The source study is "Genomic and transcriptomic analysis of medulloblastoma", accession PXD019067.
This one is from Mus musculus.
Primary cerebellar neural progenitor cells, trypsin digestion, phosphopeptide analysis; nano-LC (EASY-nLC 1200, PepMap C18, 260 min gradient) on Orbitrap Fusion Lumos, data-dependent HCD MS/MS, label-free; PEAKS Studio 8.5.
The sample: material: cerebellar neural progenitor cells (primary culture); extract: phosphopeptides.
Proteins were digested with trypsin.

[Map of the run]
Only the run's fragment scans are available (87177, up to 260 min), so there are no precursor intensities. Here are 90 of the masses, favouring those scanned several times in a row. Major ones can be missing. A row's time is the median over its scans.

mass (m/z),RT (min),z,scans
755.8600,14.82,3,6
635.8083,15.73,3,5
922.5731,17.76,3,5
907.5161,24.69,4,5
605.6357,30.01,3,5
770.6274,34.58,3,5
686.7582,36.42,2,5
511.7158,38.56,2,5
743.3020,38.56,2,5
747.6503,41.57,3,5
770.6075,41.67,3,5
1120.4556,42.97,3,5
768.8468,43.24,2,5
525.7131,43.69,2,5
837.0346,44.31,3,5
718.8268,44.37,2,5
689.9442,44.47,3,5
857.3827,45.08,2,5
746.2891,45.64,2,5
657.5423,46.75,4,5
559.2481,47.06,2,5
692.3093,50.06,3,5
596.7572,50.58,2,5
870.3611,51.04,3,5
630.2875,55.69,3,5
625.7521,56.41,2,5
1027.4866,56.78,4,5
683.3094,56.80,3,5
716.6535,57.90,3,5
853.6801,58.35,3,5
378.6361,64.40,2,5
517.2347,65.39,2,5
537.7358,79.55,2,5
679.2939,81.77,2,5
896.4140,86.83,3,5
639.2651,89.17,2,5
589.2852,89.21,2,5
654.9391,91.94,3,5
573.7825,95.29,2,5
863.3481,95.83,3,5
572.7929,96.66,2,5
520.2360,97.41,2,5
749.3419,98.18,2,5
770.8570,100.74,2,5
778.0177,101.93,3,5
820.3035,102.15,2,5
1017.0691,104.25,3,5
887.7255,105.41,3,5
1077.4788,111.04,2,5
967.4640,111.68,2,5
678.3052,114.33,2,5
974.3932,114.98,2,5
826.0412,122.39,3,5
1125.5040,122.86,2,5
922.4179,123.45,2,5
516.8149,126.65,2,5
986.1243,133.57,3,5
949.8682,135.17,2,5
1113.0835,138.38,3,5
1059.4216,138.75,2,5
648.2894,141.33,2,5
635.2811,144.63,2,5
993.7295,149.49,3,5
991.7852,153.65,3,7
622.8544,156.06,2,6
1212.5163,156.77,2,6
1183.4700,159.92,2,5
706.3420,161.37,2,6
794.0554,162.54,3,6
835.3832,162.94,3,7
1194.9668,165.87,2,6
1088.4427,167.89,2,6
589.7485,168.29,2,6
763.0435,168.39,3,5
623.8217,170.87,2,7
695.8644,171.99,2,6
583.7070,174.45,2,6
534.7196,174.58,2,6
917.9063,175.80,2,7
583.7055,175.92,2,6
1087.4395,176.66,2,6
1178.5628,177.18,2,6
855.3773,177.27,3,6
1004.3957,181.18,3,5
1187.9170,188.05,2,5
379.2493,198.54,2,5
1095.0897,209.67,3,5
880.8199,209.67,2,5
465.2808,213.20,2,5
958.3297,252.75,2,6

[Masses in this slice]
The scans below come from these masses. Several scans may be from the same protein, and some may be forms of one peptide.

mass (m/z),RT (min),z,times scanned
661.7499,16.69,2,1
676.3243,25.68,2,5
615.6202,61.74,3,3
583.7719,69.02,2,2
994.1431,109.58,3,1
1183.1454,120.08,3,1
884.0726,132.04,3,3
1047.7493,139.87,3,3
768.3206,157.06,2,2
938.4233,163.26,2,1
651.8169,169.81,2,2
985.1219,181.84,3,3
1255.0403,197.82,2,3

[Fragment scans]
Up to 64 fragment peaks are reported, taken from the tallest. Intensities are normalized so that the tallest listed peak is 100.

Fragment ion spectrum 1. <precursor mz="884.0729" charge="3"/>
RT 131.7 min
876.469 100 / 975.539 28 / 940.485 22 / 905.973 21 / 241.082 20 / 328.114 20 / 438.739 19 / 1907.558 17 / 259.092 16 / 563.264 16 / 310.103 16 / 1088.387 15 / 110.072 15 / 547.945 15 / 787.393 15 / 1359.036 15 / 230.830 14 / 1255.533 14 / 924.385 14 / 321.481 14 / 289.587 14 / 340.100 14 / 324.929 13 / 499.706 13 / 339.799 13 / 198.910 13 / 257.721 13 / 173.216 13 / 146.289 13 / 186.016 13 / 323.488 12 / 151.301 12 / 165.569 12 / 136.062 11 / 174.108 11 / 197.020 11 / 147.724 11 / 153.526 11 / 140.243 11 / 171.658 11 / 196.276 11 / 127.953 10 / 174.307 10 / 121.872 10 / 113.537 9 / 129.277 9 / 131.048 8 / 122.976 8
Fragment ions: imm H (110.072), b3-H2O+ (328.114), y8++ (438.739), y8+ (876.469), y16++ (905.973), y17-H3PO4++ (940.485), y9+ (975.539)
Proposed sequence: ESEEPTS[+79.9663]PQSLC[+57.0215]HLVPPALGHER [tentative]
From: Nesprin-2 (Syne2, Q6ZWQ0), if the peptide is right

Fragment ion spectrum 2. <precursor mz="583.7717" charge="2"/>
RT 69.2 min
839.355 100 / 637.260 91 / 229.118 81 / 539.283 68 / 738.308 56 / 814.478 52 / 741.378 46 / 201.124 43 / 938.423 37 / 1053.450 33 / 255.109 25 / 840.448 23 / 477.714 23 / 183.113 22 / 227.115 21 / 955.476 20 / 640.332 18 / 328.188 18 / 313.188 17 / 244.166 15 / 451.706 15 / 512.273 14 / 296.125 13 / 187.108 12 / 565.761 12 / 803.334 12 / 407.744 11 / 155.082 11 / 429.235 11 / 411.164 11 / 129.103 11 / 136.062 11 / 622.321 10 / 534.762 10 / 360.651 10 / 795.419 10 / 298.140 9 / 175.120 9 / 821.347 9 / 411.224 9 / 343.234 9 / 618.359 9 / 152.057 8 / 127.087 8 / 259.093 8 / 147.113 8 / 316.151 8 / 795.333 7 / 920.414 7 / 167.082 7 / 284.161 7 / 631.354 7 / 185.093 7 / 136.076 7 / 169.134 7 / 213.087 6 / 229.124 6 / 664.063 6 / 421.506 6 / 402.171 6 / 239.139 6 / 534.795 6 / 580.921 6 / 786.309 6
Fragment ions: y1-H2O+ (129.103), y1+ (147.113), a2+ (201.124), b2+ (229.118), y2+ (244.166), int(DVT-H2O) (298.140), y3-H3PO4+ (313.188), int(DVT) (316.151), b3+ (328.188), y6-H2O++ (360.651), y3+ (411.164), b4-H2O+ (411.224), b4+ (429.235), b5-H2O+ (512.273), y5-H3PO4+ (539.283), y5+ (637.260), y6-H3PO4+ (640.332), y6+ (738.308), y7-H3PO4+ (741.378), y7-H2O+ (821.347), y7+ (839.355), y8-H3PO4+ (840.448), y8-H2O+ (920.414), y8+ (938.423), y9-H3PO4+ (955.476), y9+ (1053.450)
Proposed sequence: LDVTTPES[+79.9663]PK [confident]
From: a variant or close relative of Spire type actin nucleation factor 1 (Spire1, A0A5H1ZRL1)

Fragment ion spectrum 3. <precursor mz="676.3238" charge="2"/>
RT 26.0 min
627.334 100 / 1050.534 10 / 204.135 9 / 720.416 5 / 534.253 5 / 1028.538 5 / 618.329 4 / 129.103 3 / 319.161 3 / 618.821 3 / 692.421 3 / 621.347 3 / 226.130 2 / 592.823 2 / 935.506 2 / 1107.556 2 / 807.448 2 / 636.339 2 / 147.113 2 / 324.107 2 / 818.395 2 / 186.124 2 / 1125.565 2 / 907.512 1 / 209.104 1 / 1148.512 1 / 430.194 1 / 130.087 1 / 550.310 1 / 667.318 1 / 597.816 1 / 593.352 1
Fragment ions: y1-H2O+ (129.103), y1-NH3+ (130.087), y1+ (147.113), y2-H2O+ (186.124), y2+ (204.135), b2-H3PO4+ (226.130), y3+ (319.161), b2+ (324.107), y4-NH3+ (430.194), b5-H3PO4+ (550.310), y11++ (592.823), b6-H3PO4+ (621.347), precursor-H3PO4++ (627.334), precursor-H2O++ (667.318), b7-H3PO4+ (720.416), b8-H3PO4+ (807.448), b7+ (818.395), b9-H3PO4+ (935.506), y10+ (1028.538), b10-H3PO4+ (1050.534), b11-H3PO4+ (1107.556), b10+ (1148.512)
Proposed sequence: S[+79.9663]RPLNAVSQDGK [confident]
From: Y-box-binding protein 3 (Ybx3, Q9JKB3)

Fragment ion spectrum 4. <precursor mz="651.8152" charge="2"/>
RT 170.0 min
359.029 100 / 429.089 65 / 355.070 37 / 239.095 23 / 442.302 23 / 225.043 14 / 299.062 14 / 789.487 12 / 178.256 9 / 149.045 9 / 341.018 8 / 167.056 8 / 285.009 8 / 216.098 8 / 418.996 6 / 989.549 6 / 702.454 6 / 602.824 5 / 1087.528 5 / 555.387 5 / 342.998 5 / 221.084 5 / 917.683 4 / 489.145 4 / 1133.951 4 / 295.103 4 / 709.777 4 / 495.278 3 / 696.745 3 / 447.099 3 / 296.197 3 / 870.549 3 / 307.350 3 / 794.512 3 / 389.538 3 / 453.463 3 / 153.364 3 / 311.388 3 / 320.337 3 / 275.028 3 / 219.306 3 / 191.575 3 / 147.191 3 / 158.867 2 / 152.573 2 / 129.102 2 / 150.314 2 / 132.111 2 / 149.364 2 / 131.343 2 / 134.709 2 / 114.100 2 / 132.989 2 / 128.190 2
Fragment ions: y1-H2O+ (129.102), b2+ (216.098), y4+ (442.302), y9-H3PO4++ (495.278), y5+ (555.387), precursor-H3PO4++ (602.824), y6+ (702.454), y7+ (789.487), y9-H3PO4+ (989.549), y9+ (1087.528)
Proposed sequence: TNS[+79.9663]MSFLPVVK [confident]
From: Nesprin-2 (Syne2, Q6ZWQ0)

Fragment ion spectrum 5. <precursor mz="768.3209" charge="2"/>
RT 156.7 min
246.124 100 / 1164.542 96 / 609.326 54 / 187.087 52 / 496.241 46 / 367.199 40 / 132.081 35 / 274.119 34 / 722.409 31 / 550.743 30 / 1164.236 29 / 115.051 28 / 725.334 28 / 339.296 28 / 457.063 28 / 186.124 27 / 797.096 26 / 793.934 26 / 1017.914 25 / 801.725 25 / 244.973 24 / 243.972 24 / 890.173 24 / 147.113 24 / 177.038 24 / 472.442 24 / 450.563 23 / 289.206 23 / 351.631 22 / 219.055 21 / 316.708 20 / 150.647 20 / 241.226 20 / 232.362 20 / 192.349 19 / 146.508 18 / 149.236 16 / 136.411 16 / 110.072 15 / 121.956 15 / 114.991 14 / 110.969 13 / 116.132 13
Fragment ions: y1+ (147.113), a2+ (246.124), b2+ (274.119), y3+ (367.199), y4+ (496.241), y5+ (609.326), y6+ (722.409), y10-H3PO4+ (1164.542)
Proposed sequence: SWDS[+79.9663]EEILEGYK [confident]
From: Asparagine--tRNA ligase, cytoplasmic (Nars1, Q8BP47)

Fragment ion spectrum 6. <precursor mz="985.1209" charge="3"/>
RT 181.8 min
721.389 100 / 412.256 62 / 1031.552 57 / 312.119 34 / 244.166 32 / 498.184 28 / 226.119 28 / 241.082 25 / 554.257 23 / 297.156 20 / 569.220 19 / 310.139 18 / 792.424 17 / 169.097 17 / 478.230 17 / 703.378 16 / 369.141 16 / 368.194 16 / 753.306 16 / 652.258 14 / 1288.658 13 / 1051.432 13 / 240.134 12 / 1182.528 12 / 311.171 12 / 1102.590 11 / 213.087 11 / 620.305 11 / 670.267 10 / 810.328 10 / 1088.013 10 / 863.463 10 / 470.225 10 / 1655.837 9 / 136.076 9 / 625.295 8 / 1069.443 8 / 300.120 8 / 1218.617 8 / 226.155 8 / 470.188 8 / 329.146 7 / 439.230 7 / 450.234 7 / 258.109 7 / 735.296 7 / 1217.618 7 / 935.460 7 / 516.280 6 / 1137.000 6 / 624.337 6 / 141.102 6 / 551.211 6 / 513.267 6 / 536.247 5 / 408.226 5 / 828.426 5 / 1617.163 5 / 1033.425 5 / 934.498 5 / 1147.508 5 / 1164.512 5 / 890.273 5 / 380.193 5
Fragment ions: int(AP-CO) (141.102), int(AP) (169.097), int(PD) (213.087), int(PQ) (226.119), y2-H2O+ (226.155), int(APA) (240.134), b2-H3PO4+ (241.082), y2+ (244.166), int(EAG) (258.109), int(PQA) (297.156), int(PPD) (310.139), int(APAA) (311.171), b3-H3PO4+ (312.119), int(AGEA) (329.146), int(PQAA) (368.194), b4-H3PO4+ (369.141), int(PAAAP) (408.226), y4+ (412.256), int(PQAAA) (439.230), int(PPDPA) (478.230), b5-H3PO4+ (498.184), y11++ (516.280), int(PQAAAD) (554.257), b6-H3PO4+ (569.220), y6+ (624.337), b7-H3PO4+ (670.267), y7-H2O+ (703.378), y7+ (721.389), y8+ (792.424), y18++ (828.426), y9+ (863.463), y10+ (934.498), y11+ (1031.552), y12+ (1102.590), y13+ (1217.618), y13+ iso1 (1218.617), y14+ (1288.658), y18+ (1655.837)
Proposed sequence: [+42.0106]-S[+79.9663]EAGEATTGGTTLPQAAADAPAAAPPDPAPK [confident]
From: Y-box-binding protein 3 (Ybx3, Q9JKB3)

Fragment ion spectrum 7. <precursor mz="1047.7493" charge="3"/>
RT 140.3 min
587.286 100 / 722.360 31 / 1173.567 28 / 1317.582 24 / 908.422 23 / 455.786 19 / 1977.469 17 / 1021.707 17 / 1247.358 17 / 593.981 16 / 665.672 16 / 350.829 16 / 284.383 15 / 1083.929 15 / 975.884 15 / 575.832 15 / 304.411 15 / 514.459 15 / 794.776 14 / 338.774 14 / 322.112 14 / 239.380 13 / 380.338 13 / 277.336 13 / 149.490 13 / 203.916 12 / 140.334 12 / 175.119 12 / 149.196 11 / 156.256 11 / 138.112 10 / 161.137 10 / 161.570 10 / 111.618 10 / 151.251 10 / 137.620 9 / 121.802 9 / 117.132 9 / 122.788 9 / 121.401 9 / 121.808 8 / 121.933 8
Fragment ions: y1+ (175.119), y12++ (587.286), y7+ (722.360), y9+ (908.422), y12+ (1173.567)
Proposed sequence: NY[+79.9663]AGEEEEEGSGSSEGFEPPAADGQFSGAR [doubtful]; NYAGEEEEEGSGSS[+79.9663]EGFEPPAADGQFSGAR [doubtful]; NYAGEEEEEGS[+79.9663]GSSEGFEPPAADGQFSGAR [doubtful]; NYAGEEEEEGSGS[+79.9663]SEGFEPPAADGQFSGAR [doubtful]
Same sequence; the site is what is uncertain.
From: Y-box-binding protein 3 (Ybx3, Q9JKB3), if the peptide is right

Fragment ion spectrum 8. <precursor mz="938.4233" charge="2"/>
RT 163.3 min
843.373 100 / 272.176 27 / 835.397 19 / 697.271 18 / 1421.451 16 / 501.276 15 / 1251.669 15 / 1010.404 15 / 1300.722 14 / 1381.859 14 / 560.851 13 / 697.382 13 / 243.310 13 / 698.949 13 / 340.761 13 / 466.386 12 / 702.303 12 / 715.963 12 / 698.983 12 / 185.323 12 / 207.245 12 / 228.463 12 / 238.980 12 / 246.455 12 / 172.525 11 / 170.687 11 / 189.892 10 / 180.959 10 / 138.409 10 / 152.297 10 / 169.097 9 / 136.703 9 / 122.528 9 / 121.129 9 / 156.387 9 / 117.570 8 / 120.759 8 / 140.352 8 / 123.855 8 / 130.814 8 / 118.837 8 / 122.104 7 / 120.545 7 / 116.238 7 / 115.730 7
Fragment ions: no ion series assigned
Proposed sequence: no reliable match

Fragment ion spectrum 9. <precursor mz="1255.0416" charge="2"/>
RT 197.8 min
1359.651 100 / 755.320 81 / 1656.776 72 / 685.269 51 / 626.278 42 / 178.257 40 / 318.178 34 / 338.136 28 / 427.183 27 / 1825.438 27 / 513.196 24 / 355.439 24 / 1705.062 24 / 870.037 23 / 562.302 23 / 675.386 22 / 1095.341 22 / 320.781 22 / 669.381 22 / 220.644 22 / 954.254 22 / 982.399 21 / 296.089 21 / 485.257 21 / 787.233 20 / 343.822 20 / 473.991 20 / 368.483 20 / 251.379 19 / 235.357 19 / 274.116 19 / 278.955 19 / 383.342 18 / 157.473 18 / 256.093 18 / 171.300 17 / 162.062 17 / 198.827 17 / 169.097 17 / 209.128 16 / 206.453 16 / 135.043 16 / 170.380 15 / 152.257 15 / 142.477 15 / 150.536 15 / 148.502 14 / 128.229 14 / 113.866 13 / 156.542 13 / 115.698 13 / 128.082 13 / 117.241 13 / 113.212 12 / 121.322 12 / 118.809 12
Fragment ions: y3+ (318.178), b4-H3PO4+ (427.183), y5+ (562.302), b6-H3PO4+ (626.278), y6+ (675.386), int(PEDDLD) (685.269), b7-H3PO4+ (755.320), y12+ (1359.651), y15+ (1656.776)
Proposed sequence: IES[+79.9663]DAQEPAEPEDDLDIMLGNK [fairly confident]
From: Eukaryotic translation initiation factor 2 subunit 2 (Eif2s2, Q99L45)

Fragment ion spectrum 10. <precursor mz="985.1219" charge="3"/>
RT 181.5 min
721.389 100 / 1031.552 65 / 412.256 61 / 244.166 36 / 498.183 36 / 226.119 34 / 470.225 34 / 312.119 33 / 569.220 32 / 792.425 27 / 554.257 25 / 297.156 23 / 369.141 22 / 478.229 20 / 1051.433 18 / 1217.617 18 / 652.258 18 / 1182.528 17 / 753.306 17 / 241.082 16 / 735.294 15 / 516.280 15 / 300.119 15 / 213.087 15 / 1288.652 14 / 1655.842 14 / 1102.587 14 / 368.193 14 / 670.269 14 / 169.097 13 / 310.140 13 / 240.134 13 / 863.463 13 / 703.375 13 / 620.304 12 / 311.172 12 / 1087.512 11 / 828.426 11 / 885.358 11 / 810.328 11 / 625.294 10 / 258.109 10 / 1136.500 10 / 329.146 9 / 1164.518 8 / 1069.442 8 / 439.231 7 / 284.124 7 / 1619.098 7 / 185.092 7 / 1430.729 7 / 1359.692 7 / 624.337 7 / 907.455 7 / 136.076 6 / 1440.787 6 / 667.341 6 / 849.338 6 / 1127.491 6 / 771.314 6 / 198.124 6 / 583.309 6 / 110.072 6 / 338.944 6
The same precursor as scan 6 and at about the same time. The peaks in common include that scan's y9+, y11+, y11++, y12+, y13+, y14+, y18+ and y18++.
Fragment ions: int(AP) (169.097), int(PD-CO) (185.092), int(PQ-CO) (198.124), int(PD) (213.087), int(PQ) (226.119), int(APA) (240.134), b2-H3PO4+ (241.082), y2+ (244.166), int(EAG) (258.109), int(DAP) (284.124), int(PQA) (297.156), int(PPD) (310.140), int(APAA) (311.172), b3-H3PO4+ (312.119), int(AGEA) (329.146), int(PQAA) (368.193), b4-H3PO4+ (369.141), y4+ (412.256), int(PQAAA) (439.231), int(PPDPA) (478.229), b5-H3PO4+ (498.183), y11++ (516.280), int(PQAAAD) (554.257), b6-H3PO4+ (569.220), y6+ (624.337), b7-H3PO4+ (670.269), y7-H2O+ (703.375), y7+ (721.389), b8-H3PO4+ (771.314), y8+ (792.425), y18++ (828.426), y9+ (863.463), b10-H3PO4+ (885.358), y11+ (1031.552), y12+ (1102.587), y13+ (1217.617), y14+ (1288.652), y15+ (1359.692), y16+ (1430.729), y18+ (1655.842)
Proposed sequence: [+42.0106]-S[+79.9663]EAGEATTGGTTLPQAAADAPAAAPPDPAPK [confident]
From: Y-box-binding protein 3 (Ybx3, Q9JKB3)

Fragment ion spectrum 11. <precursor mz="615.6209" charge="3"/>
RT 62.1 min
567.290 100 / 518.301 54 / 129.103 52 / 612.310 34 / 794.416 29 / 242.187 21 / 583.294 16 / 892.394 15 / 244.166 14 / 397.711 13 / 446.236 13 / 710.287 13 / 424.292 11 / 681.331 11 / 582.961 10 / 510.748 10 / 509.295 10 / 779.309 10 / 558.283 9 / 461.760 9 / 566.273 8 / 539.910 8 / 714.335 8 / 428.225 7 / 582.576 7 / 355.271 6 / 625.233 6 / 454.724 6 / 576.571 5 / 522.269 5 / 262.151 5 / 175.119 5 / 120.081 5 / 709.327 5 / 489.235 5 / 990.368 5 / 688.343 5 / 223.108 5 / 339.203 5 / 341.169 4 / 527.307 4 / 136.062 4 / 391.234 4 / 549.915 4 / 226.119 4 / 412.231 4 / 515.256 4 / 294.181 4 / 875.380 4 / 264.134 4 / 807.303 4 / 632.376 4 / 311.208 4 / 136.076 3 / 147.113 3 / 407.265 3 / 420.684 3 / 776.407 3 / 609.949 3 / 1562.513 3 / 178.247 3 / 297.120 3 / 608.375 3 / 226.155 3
Fragment ions: imm F (120.081), y1-H2O+ (129.103), y1+ (147.113), y2-H2O+ (226.155), y2+ (244.166), b5-H3PO4++ (264.134), y3+ (391.234), b4-H3PO4+ (412.231), b7++ (420.684), precursor-H3PO4+++ (582.961), precursor-H3PO4+++ iso1 (583.294), precursor-NH3+++ (609.949), b5+ (625.233), y5+ (632.376)
Proposed sequence: S[+79.9663]RSVDKSDEELQFPK [leaning]; SRS[+79.9663]VDKSDEELQFPK [doubtful]
Same sequence; the site is what is uncertain.
From: Spire type actin nucleation factor 1 (Spire1, A0A5H1ZRL1)

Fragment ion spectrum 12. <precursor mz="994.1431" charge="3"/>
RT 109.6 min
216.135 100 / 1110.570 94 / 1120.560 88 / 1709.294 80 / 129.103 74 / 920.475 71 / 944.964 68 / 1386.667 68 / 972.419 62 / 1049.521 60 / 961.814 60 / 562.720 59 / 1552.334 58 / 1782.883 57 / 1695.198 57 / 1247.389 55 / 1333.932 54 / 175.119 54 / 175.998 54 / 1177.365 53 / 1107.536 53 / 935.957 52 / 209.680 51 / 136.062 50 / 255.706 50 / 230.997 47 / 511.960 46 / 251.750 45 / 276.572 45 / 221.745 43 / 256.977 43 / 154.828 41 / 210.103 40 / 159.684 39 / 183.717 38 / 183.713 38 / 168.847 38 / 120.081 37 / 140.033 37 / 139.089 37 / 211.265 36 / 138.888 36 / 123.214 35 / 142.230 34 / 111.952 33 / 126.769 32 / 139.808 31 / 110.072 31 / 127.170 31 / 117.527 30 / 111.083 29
Fragment ions: imm H (110.072), y1+ (175.119), b2+ (216.135), y10+ (920.475), y11+ (1049.521), y22++ (1110.570), y12+ (1120.560), y14+ (1386.667), y18+ (1782.883)
Proposed sequence: SKSYNT[+79.9663]PLLNPVAEHEAEGTAASGTSIR [tentative]; SKS[+79.9663]YNTPLLNPVAEHEAEGTAASGTSIR [doubtful]; SKSY[+79.9663]NTPLLNPVAEHEAEGTAASGTSIR [doubtful]; S[+79.9663]KSYNTPLLNPVAEHEAEGTAASGTSIR [doubtful]
Same sequence; the site is what is uncertain.
From: Proline-rich protein 5 (Prr5, Q812A5)

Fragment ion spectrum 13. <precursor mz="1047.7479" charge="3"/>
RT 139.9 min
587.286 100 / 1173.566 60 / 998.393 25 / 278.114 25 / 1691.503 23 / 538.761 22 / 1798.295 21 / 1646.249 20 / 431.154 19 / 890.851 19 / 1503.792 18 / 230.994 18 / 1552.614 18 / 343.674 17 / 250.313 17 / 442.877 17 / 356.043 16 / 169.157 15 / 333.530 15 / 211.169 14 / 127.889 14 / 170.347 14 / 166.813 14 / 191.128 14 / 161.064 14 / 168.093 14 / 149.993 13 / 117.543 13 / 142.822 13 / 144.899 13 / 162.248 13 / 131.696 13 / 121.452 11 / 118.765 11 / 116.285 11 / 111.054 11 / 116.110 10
Fragment ions: b2+ (278.114), y11++ (538.761), y12++ (587.286), y12+ (1173.566)
Proposed sequence: NYAGEEEEEGSGSS[+79.9663]EGFEPPAADGQFSGAR [doubtful]; NYAGEEEEEGSGS[+79.9663]SEGFEPPAADGQFSGAR [doubtful]; NYAGEEEEEGS[+79.9663]GSSEGFEPPAADGQFSGAR [doubtful]
Same sequence; the site is what is uncertain.
From: Y-box-binding protein 3 (Ybx3, Q9JKB3), if the peptide is right

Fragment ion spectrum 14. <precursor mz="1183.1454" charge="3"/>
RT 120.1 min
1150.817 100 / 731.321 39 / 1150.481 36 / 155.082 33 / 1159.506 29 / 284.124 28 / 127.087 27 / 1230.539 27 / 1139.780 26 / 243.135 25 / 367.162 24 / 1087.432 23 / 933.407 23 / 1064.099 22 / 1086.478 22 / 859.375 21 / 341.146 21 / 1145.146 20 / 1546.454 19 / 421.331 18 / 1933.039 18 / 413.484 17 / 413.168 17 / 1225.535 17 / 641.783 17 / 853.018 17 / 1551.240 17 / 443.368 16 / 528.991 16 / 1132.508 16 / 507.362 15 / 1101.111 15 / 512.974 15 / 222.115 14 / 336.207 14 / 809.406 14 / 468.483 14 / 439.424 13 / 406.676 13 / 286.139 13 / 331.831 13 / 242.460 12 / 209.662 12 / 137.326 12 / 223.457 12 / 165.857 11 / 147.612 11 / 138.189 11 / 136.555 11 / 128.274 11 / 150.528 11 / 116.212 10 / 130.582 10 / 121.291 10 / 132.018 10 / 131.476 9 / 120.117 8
Fragment ions: a2+ (127.087), b2+ (155.082), y2-H2O+ (243.135), b3+ (284.124), int(PNE) (341.146), b4+ (413.168), y11-H3PO4++ (641.783), b15++ (859.375), b8+ (933.407), precursor-H3PO4+++ (1150.481), precursor-H3PO4+++ iso1 (1150.817), b10+ (1159.506), b11+ (1230.539)
Proposed sequence: GPEENYSRPEAPNEFYDGDHDNDKES[+79.9663]DVEI [fairly confident]
From: Histone deacetylase 3 (Hdac3, O88895)

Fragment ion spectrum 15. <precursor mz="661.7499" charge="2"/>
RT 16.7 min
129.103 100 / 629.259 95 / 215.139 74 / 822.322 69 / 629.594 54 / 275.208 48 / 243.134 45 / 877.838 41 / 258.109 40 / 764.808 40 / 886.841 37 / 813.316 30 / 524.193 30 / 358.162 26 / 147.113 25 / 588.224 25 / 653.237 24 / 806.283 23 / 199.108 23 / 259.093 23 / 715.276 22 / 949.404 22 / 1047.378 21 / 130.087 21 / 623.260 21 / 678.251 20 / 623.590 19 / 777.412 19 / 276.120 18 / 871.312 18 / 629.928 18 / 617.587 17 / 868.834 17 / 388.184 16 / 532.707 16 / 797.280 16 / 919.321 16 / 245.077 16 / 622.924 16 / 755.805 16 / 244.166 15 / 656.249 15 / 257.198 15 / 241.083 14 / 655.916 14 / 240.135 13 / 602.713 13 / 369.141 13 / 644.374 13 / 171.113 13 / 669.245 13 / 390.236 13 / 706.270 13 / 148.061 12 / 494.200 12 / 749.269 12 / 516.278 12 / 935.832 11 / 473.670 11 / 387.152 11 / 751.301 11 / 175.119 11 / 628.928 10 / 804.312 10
Fragment ions: y1+ (148.061), a2+ (171.113), b2+ (199.108), y2-H2O+ (258.109), y2-NH3+ (259.093), y2+ (276.120), y3-NH3+ (387.152), b9++ (524.193), b10++ (588.224), y10-NH3++ (602.713), precursor-NH3++ (653.237), b8+ (919.321), b9-H3PO4+ (949.404), b9+ (1047.378)
Proposed sequence: TPS[+79.9663]ASHEEQQE [leaning]; TPSAS[+79.9663]HEEQQE [doubtful]
Same sequence; the site is what is uncertain.
From: Small glutamine-rich tetratricopeptide repeat-containing protein alpha (Sgta, Q8BJU0)

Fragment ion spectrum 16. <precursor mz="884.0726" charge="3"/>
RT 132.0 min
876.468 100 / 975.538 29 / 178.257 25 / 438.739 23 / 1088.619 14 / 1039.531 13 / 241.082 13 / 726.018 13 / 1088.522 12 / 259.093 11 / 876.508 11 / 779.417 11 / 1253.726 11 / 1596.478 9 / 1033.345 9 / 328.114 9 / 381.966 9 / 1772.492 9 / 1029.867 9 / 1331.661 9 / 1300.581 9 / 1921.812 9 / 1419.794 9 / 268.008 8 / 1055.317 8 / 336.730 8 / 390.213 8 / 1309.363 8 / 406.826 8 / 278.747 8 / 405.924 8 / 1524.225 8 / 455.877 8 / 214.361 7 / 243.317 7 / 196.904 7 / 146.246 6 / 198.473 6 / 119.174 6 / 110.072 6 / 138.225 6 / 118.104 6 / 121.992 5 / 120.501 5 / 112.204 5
Fragment ions: imm H (110.072), int(EE-H2O) (241.082), int(EE) (259.093), b3-H2O+ (328.114), y7++ (390.213), y8++ (438.739), y7+ (779.417), y8+ (876.468), y9+ (975.538), y19-H3PO4++ (1039.531), y19++ (1088.522), y10+ (1088.619)
Proposed sequence: ESEEPTS[+79.9663]PQSLC[+57.0215]HLVPPALGHER [doubtful]; ESEEPTSPQS[+79.9663]LC[+57.0215]HLVPPALGHER [doubtful]; ESEEPT[+79.9663]SPQSLC[+57.0215]HLVPPALGHER [doubtful]
Same sequence; the site is what is uncertain.
From: Nesprin-2 (Syne2, Q6ZWQ0), if the peptide is right

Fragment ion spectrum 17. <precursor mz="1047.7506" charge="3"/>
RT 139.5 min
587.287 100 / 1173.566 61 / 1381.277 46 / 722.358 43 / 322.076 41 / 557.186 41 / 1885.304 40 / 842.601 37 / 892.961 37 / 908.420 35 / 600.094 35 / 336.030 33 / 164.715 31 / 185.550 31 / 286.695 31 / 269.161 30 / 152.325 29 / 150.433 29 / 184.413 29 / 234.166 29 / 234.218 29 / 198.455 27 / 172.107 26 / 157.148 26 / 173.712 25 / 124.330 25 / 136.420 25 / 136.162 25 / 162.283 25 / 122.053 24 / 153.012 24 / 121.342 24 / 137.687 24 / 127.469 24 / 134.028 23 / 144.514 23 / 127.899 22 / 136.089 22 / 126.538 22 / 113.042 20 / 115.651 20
Fragment ions: y12++ (587.287), y7+ (722.358), y9+ (908.420), y12+ (1173.566)
Proposed sequence: NY[+79.9663]AGEEEEEGSGSSEGFEPPAADGQFSGAR [doubtful]; NYAGEEEEEGSGSS[+79.9663]EGFEPPAADGQFSGAR [doubtful]; NYAGEEEEEGS[+79.9663]GSSEGFEPPAADGQFSGAR [doubtful]; NYAGEEEEEGSGS[+79.9663]SEGFEPPAADGQFSGAR [doubtful]
Same sequence; the site is what is uncertain.
From: Y-box-binding protein 3 (Ybx3, Q9JKB3), if the peptide is right

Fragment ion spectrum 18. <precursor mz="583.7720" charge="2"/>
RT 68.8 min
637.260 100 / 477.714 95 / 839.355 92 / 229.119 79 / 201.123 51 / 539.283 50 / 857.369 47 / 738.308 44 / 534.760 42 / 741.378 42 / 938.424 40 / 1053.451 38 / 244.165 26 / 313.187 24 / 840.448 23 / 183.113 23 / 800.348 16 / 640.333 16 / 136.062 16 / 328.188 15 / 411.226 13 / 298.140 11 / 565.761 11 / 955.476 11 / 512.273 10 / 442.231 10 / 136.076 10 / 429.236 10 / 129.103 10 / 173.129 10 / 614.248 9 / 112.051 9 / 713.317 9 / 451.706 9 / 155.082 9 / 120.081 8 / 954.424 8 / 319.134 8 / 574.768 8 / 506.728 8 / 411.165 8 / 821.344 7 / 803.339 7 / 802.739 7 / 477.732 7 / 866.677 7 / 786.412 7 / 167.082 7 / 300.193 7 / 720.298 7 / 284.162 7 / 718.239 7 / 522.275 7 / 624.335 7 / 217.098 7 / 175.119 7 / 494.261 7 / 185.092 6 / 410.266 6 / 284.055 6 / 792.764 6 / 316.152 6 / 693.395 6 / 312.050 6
Same precursor as scan 2 and at about the same time. Recurring here: that scan's b4+, y2+, y3+, y5+, y6+, y7+, y8+ and y9+.
Fragment ions: y1-H2O+ (129.103), a2+ (201.123), b2+ (229.119), y2+ (244.165), int(DVT-H2O) (298.140), a3+ (300.193), y3-H3PO4+ (313.187), int(DVT) (316.152), y5++ (319.134), b3+ (328.188), y3+ (411.165), b4-H2O+ (411.226), b4+ (429.236), y4-H3PO4+ (442.231), b5-H2O+ (512.273), y5-H3PO4+ (539.283), precursor-H2O++ (574.768), y5+ (637.260), y6-H3PO4+ (640.333), y6-H2O+ (720.298), y6+ (738.308), y7-H3PO4+ (741.378), y7-H2O+ (821.344), y7+ (839.355), y8-H3PO4+ (840.448), y8+ (938.424), y9-H3PO4+ (955.476), y9+ (1053.451)
Proposed sequence: LDVTTPES[+79.9663]PK [confident]
From: a variant or close relative of Spire type actin nucleation factor 1 (Spire1, A0A5H1ZRL1)

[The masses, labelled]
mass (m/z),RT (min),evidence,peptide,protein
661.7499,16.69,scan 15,TPS[+79.9663]ASHEEQQE (site uncertain),Sgta
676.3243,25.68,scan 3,S[+79.9663]RPLNAVSQDGK,Ybx3
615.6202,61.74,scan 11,S[+79.9663]RSVDKSDEELQFPK (site uncertain),Spire1
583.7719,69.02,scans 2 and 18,LDVTTPES[+79.9663]PK,a variant or close relative of Spire1
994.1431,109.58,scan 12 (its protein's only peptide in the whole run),SKSYNT[+79.9663]PLLNPVAEHEAEGTAASGTSIR (site uncertain),Prr5 (rests on one peptide)
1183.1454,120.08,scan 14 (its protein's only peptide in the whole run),GPEENYSRPEAPNEFYDGDHDNDKES[+79.9663]DVEI,Hdac3 (rests on one peptide)
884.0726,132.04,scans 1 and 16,ESEEPTS[+79.9663]PQSLC[+57.0215]HLVPPALGHER (uncertain),"Syne2, if the peptide is right"
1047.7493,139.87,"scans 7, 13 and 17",NY[+79.9663]AGEEEEEGSGSSEGFEPPAADGQFSGAR (only a guess),"Ybx3, if the peptide is right"
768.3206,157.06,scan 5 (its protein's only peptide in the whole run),SWDS[+79.9663]EEILEGYK,Nars1 (rests on one peptide)
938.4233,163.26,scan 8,no label,-
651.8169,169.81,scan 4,TNS[+79.9663]MSFLPVVK,Syne2
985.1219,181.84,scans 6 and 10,[+42.0106]-S[+79.9663]EAGEATTGGTTLPQAAADAPAAAPPDPAPK,Ybx3
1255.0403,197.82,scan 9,IES[+79.9663]DAQEPAEPEDDLDIMLGNK,Eif2s2

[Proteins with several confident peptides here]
- Scans 2, 11 and 18: 2 peptides of Spire type actin nucleation factor 1 (Spire1, A0A5H1ZRL1) or of its close relatives.
- Scans 3, 6 and 10: 2 peptides of Y-box-binding protein 3 (Ybx3, Q9JKB3). These scans cover residues 2-32 and 328-339 of its 361 residues. Scans 7, 13 and 17 may belong here too.